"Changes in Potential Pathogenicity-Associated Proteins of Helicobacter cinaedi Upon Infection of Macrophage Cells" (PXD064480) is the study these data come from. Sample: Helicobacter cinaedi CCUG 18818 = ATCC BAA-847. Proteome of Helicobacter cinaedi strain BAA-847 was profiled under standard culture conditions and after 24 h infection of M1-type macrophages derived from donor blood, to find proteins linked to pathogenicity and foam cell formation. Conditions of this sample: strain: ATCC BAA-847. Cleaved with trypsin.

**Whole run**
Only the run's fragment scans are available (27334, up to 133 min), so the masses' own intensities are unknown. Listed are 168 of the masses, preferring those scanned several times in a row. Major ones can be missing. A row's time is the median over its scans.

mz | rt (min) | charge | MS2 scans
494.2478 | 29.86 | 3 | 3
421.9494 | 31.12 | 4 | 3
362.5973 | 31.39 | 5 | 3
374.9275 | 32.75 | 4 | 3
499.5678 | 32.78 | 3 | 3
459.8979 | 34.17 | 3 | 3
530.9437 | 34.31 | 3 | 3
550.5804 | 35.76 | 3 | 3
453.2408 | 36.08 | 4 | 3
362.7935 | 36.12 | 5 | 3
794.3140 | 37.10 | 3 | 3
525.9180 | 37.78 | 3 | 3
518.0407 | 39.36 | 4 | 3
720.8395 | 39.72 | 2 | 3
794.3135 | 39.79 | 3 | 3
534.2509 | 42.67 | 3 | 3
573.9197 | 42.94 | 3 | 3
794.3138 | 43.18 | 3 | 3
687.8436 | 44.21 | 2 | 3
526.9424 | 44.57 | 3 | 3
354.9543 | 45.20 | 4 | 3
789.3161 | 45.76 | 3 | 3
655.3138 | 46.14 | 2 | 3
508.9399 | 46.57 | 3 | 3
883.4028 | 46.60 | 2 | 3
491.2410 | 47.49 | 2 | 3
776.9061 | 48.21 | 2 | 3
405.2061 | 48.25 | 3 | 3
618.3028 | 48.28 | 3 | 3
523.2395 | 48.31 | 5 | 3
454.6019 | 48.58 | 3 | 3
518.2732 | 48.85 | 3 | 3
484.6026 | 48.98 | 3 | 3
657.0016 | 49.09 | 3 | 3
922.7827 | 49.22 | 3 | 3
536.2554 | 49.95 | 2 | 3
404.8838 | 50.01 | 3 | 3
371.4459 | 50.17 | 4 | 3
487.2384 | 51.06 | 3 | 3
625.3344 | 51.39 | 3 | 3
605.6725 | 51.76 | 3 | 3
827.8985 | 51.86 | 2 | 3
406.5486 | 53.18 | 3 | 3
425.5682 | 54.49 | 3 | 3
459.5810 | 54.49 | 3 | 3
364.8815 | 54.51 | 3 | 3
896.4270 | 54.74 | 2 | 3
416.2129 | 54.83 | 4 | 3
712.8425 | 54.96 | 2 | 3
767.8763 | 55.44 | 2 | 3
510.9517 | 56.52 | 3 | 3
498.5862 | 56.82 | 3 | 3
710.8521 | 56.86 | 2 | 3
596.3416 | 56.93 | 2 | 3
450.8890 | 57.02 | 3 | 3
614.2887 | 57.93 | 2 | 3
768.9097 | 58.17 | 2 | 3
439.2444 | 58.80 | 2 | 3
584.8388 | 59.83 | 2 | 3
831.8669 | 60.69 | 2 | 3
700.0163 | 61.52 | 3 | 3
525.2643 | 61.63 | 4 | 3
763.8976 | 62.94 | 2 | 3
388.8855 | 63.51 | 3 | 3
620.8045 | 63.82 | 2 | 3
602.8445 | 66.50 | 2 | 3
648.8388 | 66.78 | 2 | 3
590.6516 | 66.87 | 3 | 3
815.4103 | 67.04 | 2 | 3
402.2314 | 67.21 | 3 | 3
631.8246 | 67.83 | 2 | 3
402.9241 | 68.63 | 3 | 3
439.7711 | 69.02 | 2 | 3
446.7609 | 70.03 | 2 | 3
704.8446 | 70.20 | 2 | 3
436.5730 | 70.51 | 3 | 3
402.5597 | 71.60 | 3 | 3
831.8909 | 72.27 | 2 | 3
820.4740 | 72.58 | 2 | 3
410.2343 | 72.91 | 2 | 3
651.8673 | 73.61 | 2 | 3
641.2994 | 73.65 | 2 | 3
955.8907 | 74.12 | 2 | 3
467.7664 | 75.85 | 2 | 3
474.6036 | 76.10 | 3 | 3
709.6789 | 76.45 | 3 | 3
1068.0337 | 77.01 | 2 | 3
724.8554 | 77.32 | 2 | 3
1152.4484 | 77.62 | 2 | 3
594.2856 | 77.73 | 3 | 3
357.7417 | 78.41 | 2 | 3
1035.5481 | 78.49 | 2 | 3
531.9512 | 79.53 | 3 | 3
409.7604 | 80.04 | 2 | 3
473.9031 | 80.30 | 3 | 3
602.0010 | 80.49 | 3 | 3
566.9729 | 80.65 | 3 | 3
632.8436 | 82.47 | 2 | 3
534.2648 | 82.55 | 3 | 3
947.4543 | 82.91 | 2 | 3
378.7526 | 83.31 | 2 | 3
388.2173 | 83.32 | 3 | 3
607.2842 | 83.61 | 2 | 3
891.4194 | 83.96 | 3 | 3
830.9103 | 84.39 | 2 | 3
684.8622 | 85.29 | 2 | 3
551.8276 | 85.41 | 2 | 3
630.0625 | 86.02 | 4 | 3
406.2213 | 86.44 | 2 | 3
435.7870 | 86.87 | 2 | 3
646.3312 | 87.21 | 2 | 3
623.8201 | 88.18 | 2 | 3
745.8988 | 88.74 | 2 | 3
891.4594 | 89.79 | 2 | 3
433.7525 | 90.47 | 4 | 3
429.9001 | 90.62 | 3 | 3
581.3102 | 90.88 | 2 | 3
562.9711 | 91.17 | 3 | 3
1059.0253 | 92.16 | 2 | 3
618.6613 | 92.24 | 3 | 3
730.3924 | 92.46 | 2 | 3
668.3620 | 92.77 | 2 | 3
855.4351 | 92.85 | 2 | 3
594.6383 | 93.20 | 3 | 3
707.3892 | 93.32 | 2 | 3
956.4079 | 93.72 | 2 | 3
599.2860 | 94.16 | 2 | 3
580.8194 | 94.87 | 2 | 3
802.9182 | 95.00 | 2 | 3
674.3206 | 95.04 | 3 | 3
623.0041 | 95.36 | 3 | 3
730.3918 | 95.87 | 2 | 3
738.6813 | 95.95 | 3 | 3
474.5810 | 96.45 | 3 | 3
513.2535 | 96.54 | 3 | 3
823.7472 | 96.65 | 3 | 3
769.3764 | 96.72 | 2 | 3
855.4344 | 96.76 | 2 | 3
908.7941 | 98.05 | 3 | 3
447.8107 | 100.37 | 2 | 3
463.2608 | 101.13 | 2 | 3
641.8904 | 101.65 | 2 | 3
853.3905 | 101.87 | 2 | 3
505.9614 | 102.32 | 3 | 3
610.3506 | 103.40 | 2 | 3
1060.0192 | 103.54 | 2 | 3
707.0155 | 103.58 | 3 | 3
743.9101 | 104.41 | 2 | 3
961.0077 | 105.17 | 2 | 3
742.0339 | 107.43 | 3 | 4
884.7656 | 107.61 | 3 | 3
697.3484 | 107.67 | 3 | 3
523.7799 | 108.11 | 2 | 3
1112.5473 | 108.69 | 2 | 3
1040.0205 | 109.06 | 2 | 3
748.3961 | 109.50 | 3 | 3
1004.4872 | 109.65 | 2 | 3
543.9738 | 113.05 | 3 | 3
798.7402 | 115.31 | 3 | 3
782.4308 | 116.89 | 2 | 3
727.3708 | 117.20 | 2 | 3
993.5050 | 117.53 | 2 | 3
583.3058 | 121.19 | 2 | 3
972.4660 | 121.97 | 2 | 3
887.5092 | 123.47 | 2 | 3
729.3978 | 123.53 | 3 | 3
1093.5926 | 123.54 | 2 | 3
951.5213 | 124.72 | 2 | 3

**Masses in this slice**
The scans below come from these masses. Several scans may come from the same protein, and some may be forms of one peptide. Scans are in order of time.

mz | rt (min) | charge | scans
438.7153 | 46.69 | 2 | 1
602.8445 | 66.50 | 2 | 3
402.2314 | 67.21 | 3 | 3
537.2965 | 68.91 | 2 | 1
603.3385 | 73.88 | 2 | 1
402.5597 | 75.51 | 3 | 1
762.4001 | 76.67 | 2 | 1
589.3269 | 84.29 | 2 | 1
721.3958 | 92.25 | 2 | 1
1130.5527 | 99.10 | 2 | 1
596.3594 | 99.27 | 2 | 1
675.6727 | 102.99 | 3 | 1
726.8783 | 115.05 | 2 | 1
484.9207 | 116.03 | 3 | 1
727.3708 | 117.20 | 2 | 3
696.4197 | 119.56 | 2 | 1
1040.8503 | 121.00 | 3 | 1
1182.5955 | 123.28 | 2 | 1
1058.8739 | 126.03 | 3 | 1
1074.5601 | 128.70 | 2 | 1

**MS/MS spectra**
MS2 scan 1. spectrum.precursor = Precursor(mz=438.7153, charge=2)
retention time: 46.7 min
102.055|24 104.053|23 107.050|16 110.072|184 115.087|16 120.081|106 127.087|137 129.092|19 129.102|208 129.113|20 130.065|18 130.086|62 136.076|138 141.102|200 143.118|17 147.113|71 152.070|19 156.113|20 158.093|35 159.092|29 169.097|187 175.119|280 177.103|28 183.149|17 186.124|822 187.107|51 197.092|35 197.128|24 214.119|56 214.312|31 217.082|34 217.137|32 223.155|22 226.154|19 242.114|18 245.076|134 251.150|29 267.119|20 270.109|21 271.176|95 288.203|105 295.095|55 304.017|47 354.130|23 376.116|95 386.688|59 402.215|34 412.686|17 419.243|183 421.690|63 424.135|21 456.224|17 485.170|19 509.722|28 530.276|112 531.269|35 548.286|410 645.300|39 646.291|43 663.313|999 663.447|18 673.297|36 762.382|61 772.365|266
Top hit: NVDEMIR, probability 99%
Fragment ions: 102.055: imm(E), 104.053: imm(M), 129.113: imm(R), 158.093: y_1-NH3, 175.119: y_1, 186.124: a_2, 197.092: b_2-NH3, 214.119: b_2, 217.082: internal DE-CO, 245.076: internal DE, 271.176: y_2-NH3, 288.203: y_2, 376.116: internal DEM, 402.215: y_3-NH3, 419.243: y_3, 530.276: y_4-H2O, 548.286: y_4, 645.300: y_5-H2O, 646.291: y_5-NH3, 663.313: y_5, 762.382: y_6

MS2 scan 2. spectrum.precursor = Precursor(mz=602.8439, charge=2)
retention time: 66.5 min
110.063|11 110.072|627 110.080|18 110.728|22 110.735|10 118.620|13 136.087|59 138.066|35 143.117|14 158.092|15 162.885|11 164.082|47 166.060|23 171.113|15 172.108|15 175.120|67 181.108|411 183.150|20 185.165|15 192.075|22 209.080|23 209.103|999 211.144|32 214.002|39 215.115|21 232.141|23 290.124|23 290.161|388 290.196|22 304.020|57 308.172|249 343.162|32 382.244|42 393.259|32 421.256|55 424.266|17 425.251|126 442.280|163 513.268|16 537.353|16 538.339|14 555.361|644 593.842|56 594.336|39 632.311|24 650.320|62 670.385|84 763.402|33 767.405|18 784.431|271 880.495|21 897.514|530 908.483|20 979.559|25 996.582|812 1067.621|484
Top hit: HAVINDLPLGR, probability 99%
Fragment ions: 110.072: imm(H), 143.117: internal AV-CO, 158.092: y_1-NH3, 171.113: internal AV, 175.120: y_1, 181.108: a_2, 183.150: internal LP-CO, 209.103: b_2, 211.144: internal LP, 215.115: y_2-NH3, 232.141: y_2, 290.161: b_3-H2O, 308.172: b_3, 343.162: internal IND, 393.259: a_4, 421.256: b_4, 424.266: y_4-H2O, 425.251: y_4-NH3, 442.280: y_4, 538.339: y_5-NH3, 555.361: y_5, 593.842: parent-H2O++, 594.336: parent-NH3++, 632.311: b_6-H2O, 650.320: b_6, 670.385: y_6, 763.402: b_7, 767.405: y_7-NH3, 784.431: y_7, 880.495: y_8-NH3, 897.514: y_8, 979.559: y_9-NH3, 996.582: y_9, 1067.621: y_10

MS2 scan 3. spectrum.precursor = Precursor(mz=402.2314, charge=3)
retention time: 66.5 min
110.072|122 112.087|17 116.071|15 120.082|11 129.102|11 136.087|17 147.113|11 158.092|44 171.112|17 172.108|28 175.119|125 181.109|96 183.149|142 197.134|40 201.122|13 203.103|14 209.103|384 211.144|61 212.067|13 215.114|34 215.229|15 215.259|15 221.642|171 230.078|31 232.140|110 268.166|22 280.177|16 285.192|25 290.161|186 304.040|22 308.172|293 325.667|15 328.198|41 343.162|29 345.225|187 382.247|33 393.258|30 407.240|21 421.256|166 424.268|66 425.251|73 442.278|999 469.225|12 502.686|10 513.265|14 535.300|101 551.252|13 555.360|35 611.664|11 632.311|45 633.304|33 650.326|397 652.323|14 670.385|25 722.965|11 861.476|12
Same neutral mass as scan 2, at another charge and at about the same time. The peaks in common include scan 2's b_3, b_4, b_6, y_1, y_2, y_4, y_5 and y_6.
Top hit: HAVINDLPLGR, probability 99%
Fragment ions: 110.072: imm(H), 112.087: imm(R-NH3), 158.092: y_1-NH3, 171.112: internal AV, 175.119: y_1, 181.109: a_2, 183.149: internal LP-CO, 209.103: b_2, 211.144: internal LP, 215.114: y_2-NH3, 221.642: y_4++, 230.078: internal ND, 232.140: y_2, 268.166: internal PLG, 280.177: a_3, 290.161: b_3-H2O, 308.172: b_3, 325.667: b_6++, 328.198: y_3-NH3, 343.162: internal IND, 345.225: y_3, 393.258: a_4, 421.256: b_4, 424.268: y_4-H2O, 425.251: y_4-NH3, 442.278: y_4, 535.300: b_5, 555.360: y_5, 632.311: b_6-H2O, 633.304: b_6-NH3, 650.326: b_6, 670.385: y_6

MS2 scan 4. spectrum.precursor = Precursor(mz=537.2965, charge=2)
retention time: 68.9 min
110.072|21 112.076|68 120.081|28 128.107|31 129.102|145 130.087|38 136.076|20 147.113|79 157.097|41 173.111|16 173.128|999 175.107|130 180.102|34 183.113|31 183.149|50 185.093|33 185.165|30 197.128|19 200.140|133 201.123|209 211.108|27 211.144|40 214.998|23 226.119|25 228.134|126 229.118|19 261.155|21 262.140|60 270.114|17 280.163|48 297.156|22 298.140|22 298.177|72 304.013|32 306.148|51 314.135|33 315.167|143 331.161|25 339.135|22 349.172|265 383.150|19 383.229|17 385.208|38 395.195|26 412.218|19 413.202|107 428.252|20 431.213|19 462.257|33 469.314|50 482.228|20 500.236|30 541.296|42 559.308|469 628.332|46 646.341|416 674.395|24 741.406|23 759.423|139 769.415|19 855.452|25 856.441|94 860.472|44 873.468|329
Top hit: SLNLSPISDK, probability 99%
Fragment ions: 129.102: y_1-H2O, 130.087: y_1-NH3, 147.113: y_1, 157.097: internal SP-CO, 173.128: a_2, 183.113: b_2-H2O, 183.149: internal PI-CO, 185.093: internal SP, 200.140: internal LN-CO, 201.123: b_2, 211.144: internal PI, 228.134: internal LN, 262.140: y_2, 297.156: b_3-H2O, 298.140: b_3-NH3, 298.177: internal LSP, 315.167: b_3, 331.161: y_3-H2O, 349.172: y_3, 385.208: internal SPIS, 412.218: internal NLSP, 413.202: internal PISD, 428.252: b_4, 462.257: y_4, 541.296: y_5-H2O, 559.308: y_5, 628.332: y_6-H2O, 646.341: y_6, 759.423: y_7, 855.452: y_8-H2O, 856.441: y_8-NH3, 873.468: y_8

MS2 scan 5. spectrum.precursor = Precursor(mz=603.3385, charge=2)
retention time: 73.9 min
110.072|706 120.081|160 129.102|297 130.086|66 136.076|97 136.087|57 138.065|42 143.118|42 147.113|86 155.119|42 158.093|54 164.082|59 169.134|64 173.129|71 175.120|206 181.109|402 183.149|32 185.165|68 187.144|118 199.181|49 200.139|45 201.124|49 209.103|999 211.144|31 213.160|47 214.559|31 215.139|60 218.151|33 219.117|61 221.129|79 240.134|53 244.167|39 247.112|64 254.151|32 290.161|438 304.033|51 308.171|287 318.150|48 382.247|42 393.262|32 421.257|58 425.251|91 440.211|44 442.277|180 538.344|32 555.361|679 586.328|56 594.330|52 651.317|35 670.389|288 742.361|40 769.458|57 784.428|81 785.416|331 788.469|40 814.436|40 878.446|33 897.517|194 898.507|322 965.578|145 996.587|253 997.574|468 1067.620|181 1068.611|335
Compared with scan 2, this peptide measures about 0.99 Da heavier. Shared peaks include that scan's b_2, b_3, b_4, y_1, y_4, y_5 and y_6. Shifted by that mass: that scan's b_6 to 651.317, y_7 to 785.416, y_8 to 898.507, y_9 to 997.574, y_10 to 1068.611.
Top hit: HAVIN[Deamidated]DLPLGR, probability 98%
Fragment ions: 110.072: imm(H), 158.093: y_1-NH3, 175.120: y_1, 181.109: a_2, 183.149: internal LP-CO, 185.165: internal VI-CO, 209.103: b_2, 211.144: internal LP, 213.160: internal VI, 290.161: b_3-H2O, 308.171: b_3, 393.262: a_4, 421.257: b_4, 425.251: y_4-NH3, 442.277: y_4, 538.344: y_5-NH3, 555.361: y_5, 594.330: parent-H2O++, 651.317: b_6, 670.389: y_6, 785.416: y_7, 898.507: y_8, 997.574: y_9, 1068.611: y_10

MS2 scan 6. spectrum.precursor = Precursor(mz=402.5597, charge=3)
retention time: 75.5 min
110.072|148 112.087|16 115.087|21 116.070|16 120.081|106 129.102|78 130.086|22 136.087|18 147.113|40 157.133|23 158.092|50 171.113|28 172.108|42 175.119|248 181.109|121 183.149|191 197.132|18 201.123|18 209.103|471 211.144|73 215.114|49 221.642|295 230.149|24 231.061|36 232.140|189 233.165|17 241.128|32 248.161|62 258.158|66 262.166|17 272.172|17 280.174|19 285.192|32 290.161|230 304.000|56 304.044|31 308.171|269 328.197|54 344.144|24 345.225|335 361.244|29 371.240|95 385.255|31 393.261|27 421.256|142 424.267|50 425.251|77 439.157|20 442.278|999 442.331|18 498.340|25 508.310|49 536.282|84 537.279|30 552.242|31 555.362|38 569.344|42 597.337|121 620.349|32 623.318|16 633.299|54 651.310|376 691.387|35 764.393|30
Same neutral mass as scan 5, in a different charge state, but 2 min later. Recurring here: that scan's b_2, b_3, b_4, b_6, y_1, y_4 and y_5.
Top hit: HAVIN[Deamidated]DLPLGR, probability 99%
Fragment ions: 110.072: imm(H), 112.087: imm(R-NH3), 158.092: y_1-NH3, 171.113: internal AV, 175.119: y_1, 181.109: a_2, 183.149: internal LP-CO, 209.103: b_2, 211.144: internal LP, 215.114: y_2-NH3, 221.642: y_4++, 231.061: internal N[Deamidated]D, 232.140: y_2, 280.174: a_3, 290.161: b_3-H2O, 308.171: b_3, 328.197: y_3-NH3, 344.144: internal IN[Deamidated]D, 345.225: y_3, 393.261: a_4, 421.256: b_4, 424.267: y_4-H2O, 425.251: y_4-NH3, 442.278: y_4, 536.282: b_5, 555.362: y_5, 623.318: a_6, 633.299: b_6-H2O, 651.310: b_6, 764.393: b_7

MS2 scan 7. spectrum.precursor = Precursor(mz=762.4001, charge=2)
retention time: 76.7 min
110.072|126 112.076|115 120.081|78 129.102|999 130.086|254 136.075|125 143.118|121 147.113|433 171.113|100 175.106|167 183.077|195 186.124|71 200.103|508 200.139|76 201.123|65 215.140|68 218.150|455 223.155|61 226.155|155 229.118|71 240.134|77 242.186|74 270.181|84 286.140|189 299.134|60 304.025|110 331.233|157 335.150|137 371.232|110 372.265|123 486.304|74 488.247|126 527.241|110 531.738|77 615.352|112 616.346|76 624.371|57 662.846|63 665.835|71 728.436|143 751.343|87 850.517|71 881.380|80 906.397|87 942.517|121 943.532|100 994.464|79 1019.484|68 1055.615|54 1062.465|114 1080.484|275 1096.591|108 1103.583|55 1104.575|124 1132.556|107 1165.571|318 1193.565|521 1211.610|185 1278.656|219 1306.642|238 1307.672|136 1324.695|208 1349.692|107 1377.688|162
Top hit: AQIDMDRYSIIAK, probability 99%
Fragment ions: 129.102: y_1-H2O, 130.086: y_1-NH3, 136.075: imm(Y), 147.113: y_1, 183.077: b_2-NH3, 200.103: b_2, 200.139: y_2-H2O, 201.123: y_2-NH3, 218.150: y_2, 229.118: internal ID, 331.233: y_3, 531.738: b_9-H2O++, 662.846: y_11++, 850.517: y_7, 1062.465: b_9-H2O, 1080.484: b_9, 1096.591: y_9, 1165.571: a_10, 1193.565: b_10, 1211.610: y_10, 1278.656: a_11, 1306.642: b_11, 1307.672: y_11-NH3, 1324.695: y_11, 1349.692: a_12, 1377.688: b_12

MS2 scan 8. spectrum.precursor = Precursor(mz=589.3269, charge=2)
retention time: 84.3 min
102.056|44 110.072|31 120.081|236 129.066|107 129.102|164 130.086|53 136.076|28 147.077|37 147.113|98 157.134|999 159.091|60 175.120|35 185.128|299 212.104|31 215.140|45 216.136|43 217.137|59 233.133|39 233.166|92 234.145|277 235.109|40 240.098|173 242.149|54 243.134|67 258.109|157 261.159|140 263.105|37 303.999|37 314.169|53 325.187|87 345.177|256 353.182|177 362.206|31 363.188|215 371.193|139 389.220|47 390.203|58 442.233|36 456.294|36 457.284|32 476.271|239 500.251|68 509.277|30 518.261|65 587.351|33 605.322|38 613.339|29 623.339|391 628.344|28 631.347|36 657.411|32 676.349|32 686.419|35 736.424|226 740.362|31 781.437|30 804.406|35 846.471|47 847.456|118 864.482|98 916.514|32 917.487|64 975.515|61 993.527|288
Top hit: AIEQIFIESK, probability 99%
Fragment ions: 102.056: imm(E), 120.081: imm(F), 129.102: y_1-H2O, 130.086: y_1-NH3, 147.113: y_1, 157.134: a_2, 185.128: b_2, 215.140: internal IE-CO, 216.136: y_2-H2O, 233.166: internal IF-CO, 234.145: y_2, 240.098: internal EQ-H2O, 242.149: internal QI, 243.134: internal IE, 258.109: internal EQ, 261.159: internal IF, 314.169: b_3, 345.177: y_3-H2O, 353.182: internal IEQ-H2O, 363.188: y_3, 371.193: internal IEQ, 389.220: internal QIF, 390.203: internal FIE, 442.233: b_4, 476.271: y_4, 518.261: internal EQIF, 623.339: y_5, 736.424: y_6, 846.471: y_7-H2O, 847.456: y_7-NH3, 864.482: y_7, 975.515: y_8-H2O, 993.527: y_8

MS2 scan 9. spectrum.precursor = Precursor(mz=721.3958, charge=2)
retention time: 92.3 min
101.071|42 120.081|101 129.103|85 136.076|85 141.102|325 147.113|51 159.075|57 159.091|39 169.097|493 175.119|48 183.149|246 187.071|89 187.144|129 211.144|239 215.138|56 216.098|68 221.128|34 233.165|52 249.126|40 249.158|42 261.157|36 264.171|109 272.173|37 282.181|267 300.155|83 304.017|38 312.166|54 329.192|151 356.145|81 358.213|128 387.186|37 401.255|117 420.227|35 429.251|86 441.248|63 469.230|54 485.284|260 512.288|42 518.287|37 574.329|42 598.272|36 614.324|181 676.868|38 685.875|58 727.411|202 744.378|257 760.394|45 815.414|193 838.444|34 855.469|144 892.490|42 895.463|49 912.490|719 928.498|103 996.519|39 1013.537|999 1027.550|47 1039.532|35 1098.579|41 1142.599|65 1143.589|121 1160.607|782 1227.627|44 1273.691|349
Top hit: APLFTGQIEGVGPR, probability 99%
Fragment ions: 101.071: imm(Q), 120.081: imm(F), 141.102: a_2, 159.075: internal TG, 169.097: b_2, 175.119: y_1, 183.149: internal PL-CO, 187.071: internal EG, 211.144: internal PL, 221.128: internal FT-CO, 249.126: internal FT, 264.171: b_3-H2O, 272.173: y_2, 282.181: b_3, 300.155: internal IEG, 312.166: y_3-NH3, 329.192: y_3, 358.213: internal PLF, 401.255: a_4, 429.251: b_4, 485.284: y_5, 512.288: b_5-H2O, 614.324: y_6, 676.868: y_13-H2O++, 685.875: y_13++, 727.411: y_7, 838.444: y_8-NH3, 855.469: y_8, 895.463: y_9-NH3, 912.490: y_9, 996.519: b_10-H2O, 1013.537: y_10, 1142.599: y_11-H2O, 1143.589: y_11-NH3, 1160.607: y_11, 1273.691: y_12

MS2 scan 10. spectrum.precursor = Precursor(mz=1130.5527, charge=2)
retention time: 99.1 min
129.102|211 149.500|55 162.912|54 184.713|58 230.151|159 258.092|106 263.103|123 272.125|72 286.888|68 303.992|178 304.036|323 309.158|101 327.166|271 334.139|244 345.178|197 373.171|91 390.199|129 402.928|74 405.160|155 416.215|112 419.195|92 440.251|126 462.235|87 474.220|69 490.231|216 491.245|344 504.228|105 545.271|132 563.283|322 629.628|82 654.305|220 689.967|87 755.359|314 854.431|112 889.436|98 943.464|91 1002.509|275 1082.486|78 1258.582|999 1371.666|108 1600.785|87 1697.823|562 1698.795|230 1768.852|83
Top hit: TKDFAPTQLPC[Carbamidomethyl]FVTYTNEK, probability 99%
Fragment ions: 129.102: y_1-H2O, 230.151: b_2, 258.092: internal PC[Carbamidomethyl], 263.103: internal DF, 327.166: b_3-H2O, 334.139: internal DFA, 345.178: b_3, 373.171: y_3-NH3, 390.199: y_3, 405.160: internal PC[Carbamidomethyl]F, 440.251: internal PTQL, 462.235: internal KDFA, 474.220: y_4-NH3, 491.245: y_4, 504.228: internal PC[Carbamidomethyl]FV, 545.271: b_5-H2O, 563.283: b_5, 654.305: y_5, 755.359: y_6, 854.431: y_7, 889.436: b_8, 1258.582: y_10, 1371.666: y_11, 1600.785: y_13, 1697.823: y_14, 1768.852: y_15

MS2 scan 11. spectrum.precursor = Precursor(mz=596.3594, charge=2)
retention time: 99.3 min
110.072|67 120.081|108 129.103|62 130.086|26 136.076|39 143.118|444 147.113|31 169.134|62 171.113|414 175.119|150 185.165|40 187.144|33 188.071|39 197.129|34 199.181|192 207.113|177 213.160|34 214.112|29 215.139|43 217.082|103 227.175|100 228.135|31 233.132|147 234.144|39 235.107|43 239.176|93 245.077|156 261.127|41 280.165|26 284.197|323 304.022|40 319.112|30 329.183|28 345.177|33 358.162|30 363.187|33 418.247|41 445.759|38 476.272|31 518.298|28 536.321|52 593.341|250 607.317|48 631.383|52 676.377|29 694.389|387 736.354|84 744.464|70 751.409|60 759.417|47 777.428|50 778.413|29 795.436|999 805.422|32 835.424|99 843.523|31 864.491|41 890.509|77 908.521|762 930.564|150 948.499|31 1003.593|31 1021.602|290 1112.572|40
Top hit: AVILTTGTFLR, probability 99%
Fragment ions: 120.081: imm(F), 143.118: a_2, 171.113: b_2, 175.119: y_1, 185.165: internal VI-CO, 187.144: internal LT-CO, 197.129: internal LT-H2O, 199.181: internal IL-CO, 213.160: internal VI, 215.139: internal LT, 227.175: internal IL, 284.197: b_3, 418.247: y_3-NH3, 445.759: y_8-H2O++, 536.321: y_4, 593.341: y_5, 676.377: y_6-H2O, 694.389: y_6, 777.428: y_7-H2O, 778.413: y_7-NH3, 795.436: y_7, 890.509: y_8-H2O, 908.521: y_8, 1003.593: y_9-H2O, 1021.602: y_9

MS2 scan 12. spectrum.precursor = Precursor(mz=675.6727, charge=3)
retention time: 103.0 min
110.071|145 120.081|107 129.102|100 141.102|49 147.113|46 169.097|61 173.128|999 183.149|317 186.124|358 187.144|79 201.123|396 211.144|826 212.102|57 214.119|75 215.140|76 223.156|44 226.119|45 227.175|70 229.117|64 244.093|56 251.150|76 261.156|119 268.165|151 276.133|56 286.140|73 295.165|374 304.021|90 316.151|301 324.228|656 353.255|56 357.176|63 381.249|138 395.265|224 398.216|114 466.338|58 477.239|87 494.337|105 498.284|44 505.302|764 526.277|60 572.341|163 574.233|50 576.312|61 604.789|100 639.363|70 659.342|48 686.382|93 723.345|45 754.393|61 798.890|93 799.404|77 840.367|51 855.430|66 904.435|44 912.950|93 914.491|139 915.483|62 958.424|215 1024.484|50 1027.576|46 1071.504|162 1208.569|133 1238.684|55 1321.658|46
Top hit: SLDLGAFLHISQSEEHNK, probability 99%
Fragment ions: 110.071: imm(H), 120.081: imm(F), 129.102: y_1-H2O, 147.113: y_1, 173.128: a_2, 201.123: b_2, 261.156: y_2, 276.133: internal GAF, 286.140: internal DLG, 316.151: b_3, 357.176: internal DLGA, 398.216: y_3, 604.789: y_10++, 798.890: y_14++, 855.430: y_15++, 904.435: y_16-NH3++, 912.950: y_16++, 958.424: y_8, 1071.504: y_9, 1208.569: y_10, 1321.658: y_11

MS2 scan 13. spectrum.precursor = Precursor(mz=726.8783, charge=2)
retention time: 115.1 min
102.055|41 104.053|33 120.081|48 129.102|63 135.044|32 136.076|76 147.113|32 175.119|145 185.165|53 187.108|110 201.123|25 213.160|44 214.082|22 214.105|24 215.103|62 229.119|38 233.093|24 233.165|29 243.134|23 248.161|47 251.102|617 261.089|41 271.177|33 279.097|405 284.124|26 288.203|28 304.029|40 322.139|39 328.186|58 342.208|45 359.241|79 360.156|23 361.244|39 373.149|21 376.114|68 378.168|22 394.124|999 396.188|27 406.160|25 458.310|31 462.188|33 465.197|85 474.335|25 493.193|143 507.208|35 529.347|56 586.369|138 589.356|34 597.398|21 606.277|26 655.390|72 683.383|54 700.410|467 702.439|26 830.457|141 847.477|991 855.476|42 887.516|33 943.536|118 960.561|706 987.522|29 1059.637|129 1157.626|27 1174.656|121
Top hit: DYDVLFNGAVALR, probability 99%
Fragment ions: 120.081: imm(F), 136.076: imm(Y), 175.119: y_1, 185.165: internal VL-CO, 187.108: internal DV-CO, 213.160: internal VL, 215.103: internal DV, 251.102: a_2, 261.089: b_2-H2O, 271.177: y_2-NH3, 279.097: b_2, 288.203: y_2, 328.186: internal DVL, 359.241: y_3, 376.114: b_3-H2O, 378.168: internal YDV, 394.124: b_3, 458.310: y_4, 465.197: a_4, 493.193: b_4, 529.347: y_5, 586.369: y_6, 606.277: b_5, 683.383: y_7-NH3, 700.410: y_7, 830.457: y_8-NH3, 847.477: y_8, 943.536: y_9-NH3, 960.561: y_9, 1059.637: y_10, 1157.626: y_11-NH3, 1174.656: y_11
Probable co-eluting peptide: KLEIIEEMESSGQIDLLTK (3+), giving 147.113: y_1, 248.161: y_2, 361.244: y_3, 589.356: y_5, 597.398: b_5, 702.439: y_6, 855.476: b_7, 887.516: y_8

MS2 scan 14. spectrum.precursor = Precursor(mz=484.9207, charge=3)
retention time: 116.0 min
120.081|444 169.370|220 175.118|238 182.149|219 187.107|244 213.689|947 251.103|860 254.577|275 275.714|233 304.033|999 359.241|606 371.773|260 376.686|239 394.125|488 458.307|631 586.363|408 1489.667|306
The same neutral mass as scan 13, at another charge. The peaks in common include scan 13's b_3, y_1, y_3, y_4 and y_6.
Top hit: DYDVLFNGAVALR, probability 90%
Fragment ions: 120.081: imm(F), 175.118: y_1, 251.103: a_2, 359.241: y_3, 394.125: b_3, 458.307: y_4, 586.363: y_6

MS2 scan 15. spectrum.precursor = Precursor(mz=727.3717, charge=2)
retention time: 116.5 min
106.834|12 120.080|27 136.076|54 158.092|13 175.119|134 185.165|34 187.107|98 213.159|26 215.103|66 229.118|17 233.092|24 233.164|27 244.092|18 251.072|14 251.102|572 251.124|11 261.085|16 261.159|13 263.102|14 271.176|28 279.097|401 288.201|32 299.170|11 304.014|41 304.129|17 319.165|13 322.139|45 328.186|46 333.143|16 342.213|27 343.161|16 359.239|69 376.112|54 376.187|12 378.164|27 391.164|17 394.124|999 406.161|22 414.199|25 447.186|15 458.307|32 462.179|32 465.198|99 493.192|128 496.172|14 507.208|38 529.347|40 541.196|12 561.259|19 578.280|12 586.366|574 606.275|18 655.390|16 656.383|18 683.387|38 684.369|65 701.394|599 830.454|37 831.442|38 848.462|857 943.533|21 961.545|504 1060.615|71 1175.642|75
Relative to scan 13, the neutral mass is about 0.99 Da heavier. The peaks in common include that scan's b_4, b_5, y_1, y_2, y_3, y_4, y_5 and y_6. Shifted by that mass: that scan's y_7 to 701.394, y_8 to 848.462, y_9 to 961.545, y_10 to 1060.615, y_11 to 1175.642.
Top hit: DYDVLFN[Deamidated]GAVALR, probability 99%
Fragment ions: 120.080: imm(F), 136.076: imm(Y), 158.092: y_1-NH3, 175.119: y_1, 185.165: internal VL-CO, 187.107: internal DV-CO, 213.159: internal VL, 215.103: internal DV, 233.164: internal LF-CO, 244.092: internal N[Deamidated]GA, 251.102: a_2, 261.085: b_2-H2O, 261.159: internal LF, 263.102: internal FN[Deamidated], 271.176: y_2-NH3, 279.097: b_2, 288.201: y_2, 299.170: internal GAVA, 328.186: internal DVL, 342.213: y_3-NH3, 343.161: internal N[Deamidated]GAV, 359.239: y_3, 376.112: b_3-H2O, 376.187: internal LFN[Deamidated], 378.164: internal YDV, 391.164: internal FN[Deamidated]GA, 394.124: b_3, 458.307: y_4, 465.198: a_4, 493.192: b_4, 529.347: y_5, 578.280: a_5, 586.366: y_6, 606.275: b_5, 684.369: y_7-NH3, 701.394: y_7, 831.442: y_8-NH3, 848.462: y_8, 961.545: y_9, 1060.615: y_10, 1175.642: y_11

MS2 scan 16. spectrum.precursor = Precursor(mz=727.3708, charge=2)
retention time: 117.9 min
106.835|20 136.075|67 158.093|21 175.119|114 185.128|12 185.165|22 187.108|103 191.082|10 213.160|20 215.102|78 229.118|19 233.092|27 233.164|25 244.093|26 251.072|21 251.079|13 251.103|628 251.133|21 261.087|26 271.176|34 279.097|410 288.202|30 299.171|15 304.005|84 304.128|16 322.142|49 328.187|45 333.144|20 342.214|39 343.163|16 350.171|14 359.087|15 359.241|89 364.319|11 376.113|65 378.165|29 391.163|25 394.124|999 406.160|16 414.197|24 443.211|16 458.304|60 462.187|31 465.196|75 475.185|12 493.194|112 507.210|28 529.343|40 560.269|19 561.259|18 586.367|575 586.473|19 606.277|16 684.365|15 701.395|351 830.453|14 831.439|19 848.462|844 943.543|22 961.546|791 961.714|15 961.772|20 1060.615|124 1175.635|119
Same precursor as scan 15. The peaks in common include that scan's y_4, y_5, y_6, y_7, y_8, y_9, y_10 and y_11.
Top hit: DYDVLFN[Deamidated]GAVALR, probability 99%
Fragment ions: 136.075: imm(Y), 158.093: y_1-NH3, 175.119: y_1, 185.128: internal AL, 185.165: internal VL-CO, 187.108: internal DV-CO, 213.160: internal VL, 215.102: internal DV, 244.093: internal N[Deamidated]GA, 251.103: a_2, 261.087: b_2-H2O, 271.176: y_2-NH3, 279.097: b_2, 288.202: y_2, 299.171: internal GAVA, 328.187: internal DVL, 342.214: y_3-NH3, 343.163: internal N[Deamidated]GAV, 359.241: y_3, 376.113: b_3-H2O, 378.165: internal YDV, 391.163: internal FN[Deamidated]GA, 394.124: b_3, 458.304: y_4, 465.196: a_4, 475.185: b_4-H2O, 493.194: b_4, 529.343: y_5, 586.367: y_6, 606.277: b_5, 684.365: y_7-NH3, 701.395: y_7, 831.439: y_8-NH3, 848.462: y_8, 961.546: y_9, 1060.615: y_10, 1175.635: y_11

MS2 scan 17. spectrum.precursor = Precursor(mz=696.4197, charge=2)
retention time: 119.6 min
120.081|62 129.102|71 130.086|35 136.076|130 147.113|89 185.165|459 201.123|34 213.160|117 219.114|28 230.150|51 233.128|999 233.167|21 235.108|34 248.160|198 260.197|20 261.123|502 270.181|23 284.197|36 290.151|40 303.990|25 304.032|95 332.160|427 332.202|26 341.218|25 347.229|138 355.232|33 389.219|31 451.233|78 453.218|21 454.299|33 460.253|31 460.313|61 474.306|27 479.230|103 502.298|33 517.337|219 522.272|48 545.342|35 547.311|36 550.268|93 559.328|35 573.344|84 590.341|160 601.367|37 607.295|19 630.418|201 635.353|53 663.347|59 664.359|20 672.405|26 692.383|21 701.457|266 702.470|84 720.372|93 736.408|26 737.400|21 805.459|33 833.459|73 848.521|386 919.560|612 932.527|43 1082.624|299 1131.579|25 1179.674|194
Top hit: LVPYAFALGLVTK, probability 99%
Fragment ions: 120.081: imm(F), 129.102: y_1-H2O, 130.086: y_1-NH3, 136.076: imm(Y), 147.113: y_1, 185.165: a_2, 201.123: internal VT, 213.160: b_2, 219.114: internal AF, 230.150: y_2-H2O, 233.128: internal PY-CO, 235.108: internal YA, 248.160: y_2, 261.123: internal PY, 270.181: internal GLV, 284.197: internal LGL, 290.151: internal AFA, 332.160: internal PYA, 347.229: y_3, 355.232: internal ALGL, 389.219: internal FALG, 460.313: y_4, 479.230: internal PYAF, 517.337: y_5, 550.268: internal PYAFA, 590.341: y_11++, 630.418: y_6, 663.347: internal PYAFAL, 701.457: y_7, 848.521: y_8, 919.560: y_9, 932.527: b_9, 1082.624: y_10, 1179.674: y_11

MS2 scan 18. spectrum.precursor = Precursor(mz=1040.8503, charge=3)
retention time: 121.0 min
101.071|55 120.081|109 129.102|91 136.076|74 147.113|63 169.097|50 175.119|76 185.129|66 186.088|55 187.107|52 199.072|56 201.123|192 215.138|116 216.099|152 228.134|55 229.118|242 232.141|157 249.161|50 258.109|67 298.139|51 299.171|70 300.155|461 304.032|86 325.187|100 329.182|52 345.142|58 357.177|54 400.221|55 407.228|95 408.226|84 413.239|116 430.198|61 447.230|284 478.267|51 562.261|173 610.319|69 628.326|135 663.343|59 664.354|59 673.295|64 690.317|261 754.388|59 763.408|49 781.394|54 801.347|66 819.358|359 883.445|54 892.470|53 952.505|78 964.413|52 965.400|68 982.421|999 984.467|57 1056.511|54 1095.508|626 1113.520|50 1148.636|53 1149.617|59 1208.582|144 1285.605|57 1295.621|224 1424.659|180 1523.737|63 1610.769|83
Top hit: DIALNTPNLTLSQESVESLIYEQDSQGR, probability 99%
Fragment ions: 101.071: imm(Q), 136.076: imm(Y), 169.097: internal SV-H2O, 175.119: y_1, 185.129: internal IA, 186.088: internal QG, 187.107: internal SV, 201.123: a_2, 215.138: internal LT, 216.099: internal NT, 228.134: internal LN, 229.118: b_2, 232.141: y_2, 258.109: internal QE, 299.171: internal ALN, 300.155: b_3, 325.187: internal PNL, 329.182: internal LNT, 345.142: internal SQE, 400.221: internal ALNT, 413.239: b_4, 430.198: y_4-NH3, 447.230: y_4, 562.261: y_5, 610.319: b_6-H2O, 628.326: b_6, 673.295: y_6-NH3, 690.317: y_6, 801.347: y_7-H2O, 819.358: y_7, 952.505: b_9, 964.413: y_8-H2O, 965.400: y_8-NH3, 982.421: y_8, 1095.508: y_9, 1148.636: b_11-H2O, 1149.617: b_11-NH3, 1208.582: y_10, 1295.621: y_11, 1424.659: y_12, 1523.737: y_13, 1610.769: y_14

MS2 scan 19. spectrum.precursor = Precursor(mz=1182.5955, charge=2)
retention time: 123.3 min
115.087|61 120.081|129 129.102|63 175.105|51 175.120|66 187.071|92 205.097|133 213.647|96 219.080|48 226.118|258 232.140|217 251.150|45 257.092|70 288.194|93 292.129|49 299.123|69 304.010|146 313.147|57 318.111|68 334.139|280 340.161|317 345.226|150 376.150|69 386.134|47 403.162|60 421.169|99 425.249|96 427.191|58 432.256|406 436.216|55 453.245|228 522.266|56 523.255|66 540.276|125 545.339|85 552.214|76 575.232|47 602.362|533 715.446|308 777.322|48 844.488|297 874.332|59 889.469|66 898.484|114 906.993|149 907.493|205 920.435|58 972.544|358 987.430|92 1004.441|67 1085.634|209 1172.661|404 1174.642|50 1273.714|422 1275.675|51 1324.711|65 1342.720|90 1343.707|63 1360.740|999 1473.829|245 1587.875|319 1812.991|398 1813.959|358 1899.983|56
Top hit: FGEMSPQNLSTSLQELGLSLGR, probability 95%
Fragment ions: 120.081: imm(F), 175.120: y_1, 187.071: internal GE, 205.097: b_2, 219.080: internal MS, 226.118: internal PQ, 232.140: y_2, 318.111: internal GEM, 334.139: b_3, 340.161: internal PQN, 345.226: y_3, 427.191: internal SPQN, 432.256: y_4, 453.245: internal PQNL, 540.276: internal PQNLS, 545.339: y_5, 552.214: b_5, 602.362: y_6, 715.446: y_7, 777.322: b_7, 844.488: y_8, 874.332: b_8-NH3, 898.484: y_17-NH3++, 906.993: y_17++, 907.493: y_17++ iso1, 972.544: y_9, 987.430: b_9-NH3, 1004.441: b_9, 1085.634: y_10, 1172.661: y_11, 1273.714: y_12, 1342.720: y_13-H2O, 1343.707: y_13-NH3, 1360.740: y_13, 1473.829: y_14, 1587.875: y_15, 1812.991: y_17

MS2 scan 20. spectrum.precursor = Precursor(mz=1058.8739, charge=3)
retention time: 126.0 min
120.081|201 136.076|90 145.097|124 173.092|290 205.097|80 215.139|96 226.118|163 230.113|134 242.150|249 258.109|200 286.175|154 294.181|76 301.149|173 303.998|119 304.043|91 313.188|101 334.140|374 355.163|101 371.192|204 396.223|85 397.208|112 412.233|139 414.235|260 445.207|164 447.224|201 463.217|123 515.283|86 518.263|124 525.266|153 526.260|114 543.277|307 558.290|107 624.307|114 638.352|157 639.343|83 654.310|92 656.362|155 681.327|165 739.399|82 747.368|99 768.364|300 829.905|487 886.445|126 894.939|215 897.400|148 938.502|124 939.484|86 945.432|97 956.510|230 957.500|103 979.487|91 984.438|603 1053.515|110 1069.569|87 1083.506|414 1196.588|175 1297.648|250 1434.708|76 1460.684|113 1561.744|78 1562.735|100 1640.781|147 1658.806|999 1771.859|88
Top hit: TALQELTQAIFGEIPTYTLVSESGPDHQK at M+1, probability 99%
Fragment ions: 120.081: imm(F), 136.076: imm(Y), 145.097: a_2, 173.092: b_2, 205.097: internal FG, 215.139: internal LT, 230.113: internal TQ, 242.150: internal LQ, 258.109: internal QE, 286.175: b_3, 301.149: internal TQA, 313.188: internal ALQ, 334.140: internal FGE, 371.192: internal LQE, 396.223: b_4-H2O, 397.208: b_4-NH3, 412.233: y_3, 414.235: b_4, 447.224: internal IFGE, 463.217: internal PTYT, 515.283: a_5, 525.266: b_5-H2O, 526.260: b_5-NH3, 543.277: b_5, 624.307: y_5, 638.352: b_6-H2O, 639.343: b_6-NH3, 656.362: b_6, 681.327: y_6, 739.399: b_7-H2O, 768.364: y_7, 829.905: y_15++, 886.445: y_16++, 897.400: y_8, 938.502: b_9-H2O, 939.484: b_9-NH3, 956.510: b_9, 979.487: y_18++, 984.438: y_9, 1069.569: b_10, 1083.506: y_10, 1196.588: y_11, 1297.648: y_12, 1460.684: y_13, 1561.744: y_14, 1562.735: y_14 iso1, 1640.781: y_15-H2O, 1658.806: y_15, 1771.859: y_16

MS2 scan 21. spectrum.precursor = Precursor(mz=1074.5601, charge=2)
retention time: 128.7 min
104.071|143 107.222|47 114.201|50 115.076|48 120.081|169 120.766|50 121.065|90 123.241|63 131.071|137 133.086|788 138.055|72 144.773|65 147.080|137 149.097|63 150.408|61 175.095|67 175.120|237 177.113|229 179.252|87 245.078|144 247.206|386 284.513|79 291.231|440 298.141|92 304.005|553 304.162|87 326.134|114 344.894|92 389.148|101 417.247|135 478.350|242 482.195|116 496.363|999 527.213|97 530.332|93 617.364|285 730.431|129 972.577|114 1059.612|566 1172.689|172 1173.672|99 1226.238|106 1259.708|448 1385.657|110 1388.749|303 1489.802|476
Top hit: no reliable match

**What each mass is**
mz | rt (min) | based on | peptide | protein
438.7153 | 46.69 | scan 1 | NVDEMIR | ahpC
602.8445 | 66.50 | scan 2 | HAVINDLPLGR | ahpC
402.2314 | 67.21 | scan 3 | HAVINDLPLGR | ahpC
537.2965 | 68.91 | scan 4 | SLNLSPISDK | gidA
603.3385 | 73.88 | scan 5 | HAVIN[Deamidated]DLPLGR | ahpC
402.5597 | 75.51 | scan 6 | HAVIN[Deamidated]DLPLGR | ahpC
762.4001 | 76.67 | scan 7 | AQIDMDRYSIIAK | gidA
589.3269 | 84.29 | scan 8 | AIEQIFIESK | gidA
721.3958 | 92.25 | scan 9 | APLFTGQIEGVGPR | gidA
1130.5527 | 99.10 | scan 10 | TKDFAPTQLPC[Carbamidomethyl]FVTYTNEK | gidA
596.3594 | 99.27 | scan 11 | AVILTTGTFLR | gidA
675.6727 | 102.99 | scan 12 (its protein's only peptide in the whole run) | SLDLGAFLHISQSEEHNK | rnc (rests on one peptide)
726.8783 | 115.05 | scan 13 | DYDVLFNGAVALR | ahpC
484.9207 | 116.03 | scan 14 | DYDVLFNGAVALR | ahpC
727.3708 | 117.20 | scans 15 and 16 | DYDVLFN[Deamidated]GAVALR | ahpC
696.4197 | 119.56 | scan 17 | LVPYAFALGLVTK | gidA
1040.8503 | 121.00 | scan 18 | DIALNTPNLTLSQESVESLIYEQDSQGR | gidA
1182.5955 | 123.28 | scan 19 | FGEMSPQNLSTSLQELGLSLGR | gidA
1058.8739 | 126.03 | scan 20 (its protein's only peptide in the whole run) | TALQELTQAIFGEIPTYTLVSESGPDHQK at M+1 | rnc (rests on one peptide)
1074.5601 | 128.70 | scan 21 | no label | -

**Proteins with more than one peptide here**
- Scans 1, 2, 3, 5, 6, 13, 14, 15 and 16: 3 peptides of 26 kDa antigen (ahpC, A0AAI8QGK0). These scans cover residues 112-124 and 137-154 of its 198 residues.
- Scans 4, 7, 8, 9, 10, 11, 17, 18 and 19: 9 peptides of tRNA uridine 5-carboxymethylaminomethyl modification enzyme MnmG (gidA, A0AAI8MMJ9). These scans cover residues 93-133, 151-161, 176-197, 232-250, 262-275, 447-459, 496-505 and 541-550 of its 632 residues.
- Scans 12 and 20: 2 peptides of Ribonuclease 3 (rnc, A0AAI8MM19). These scans cover residues 92-109 and 163-191 of its 242 residues.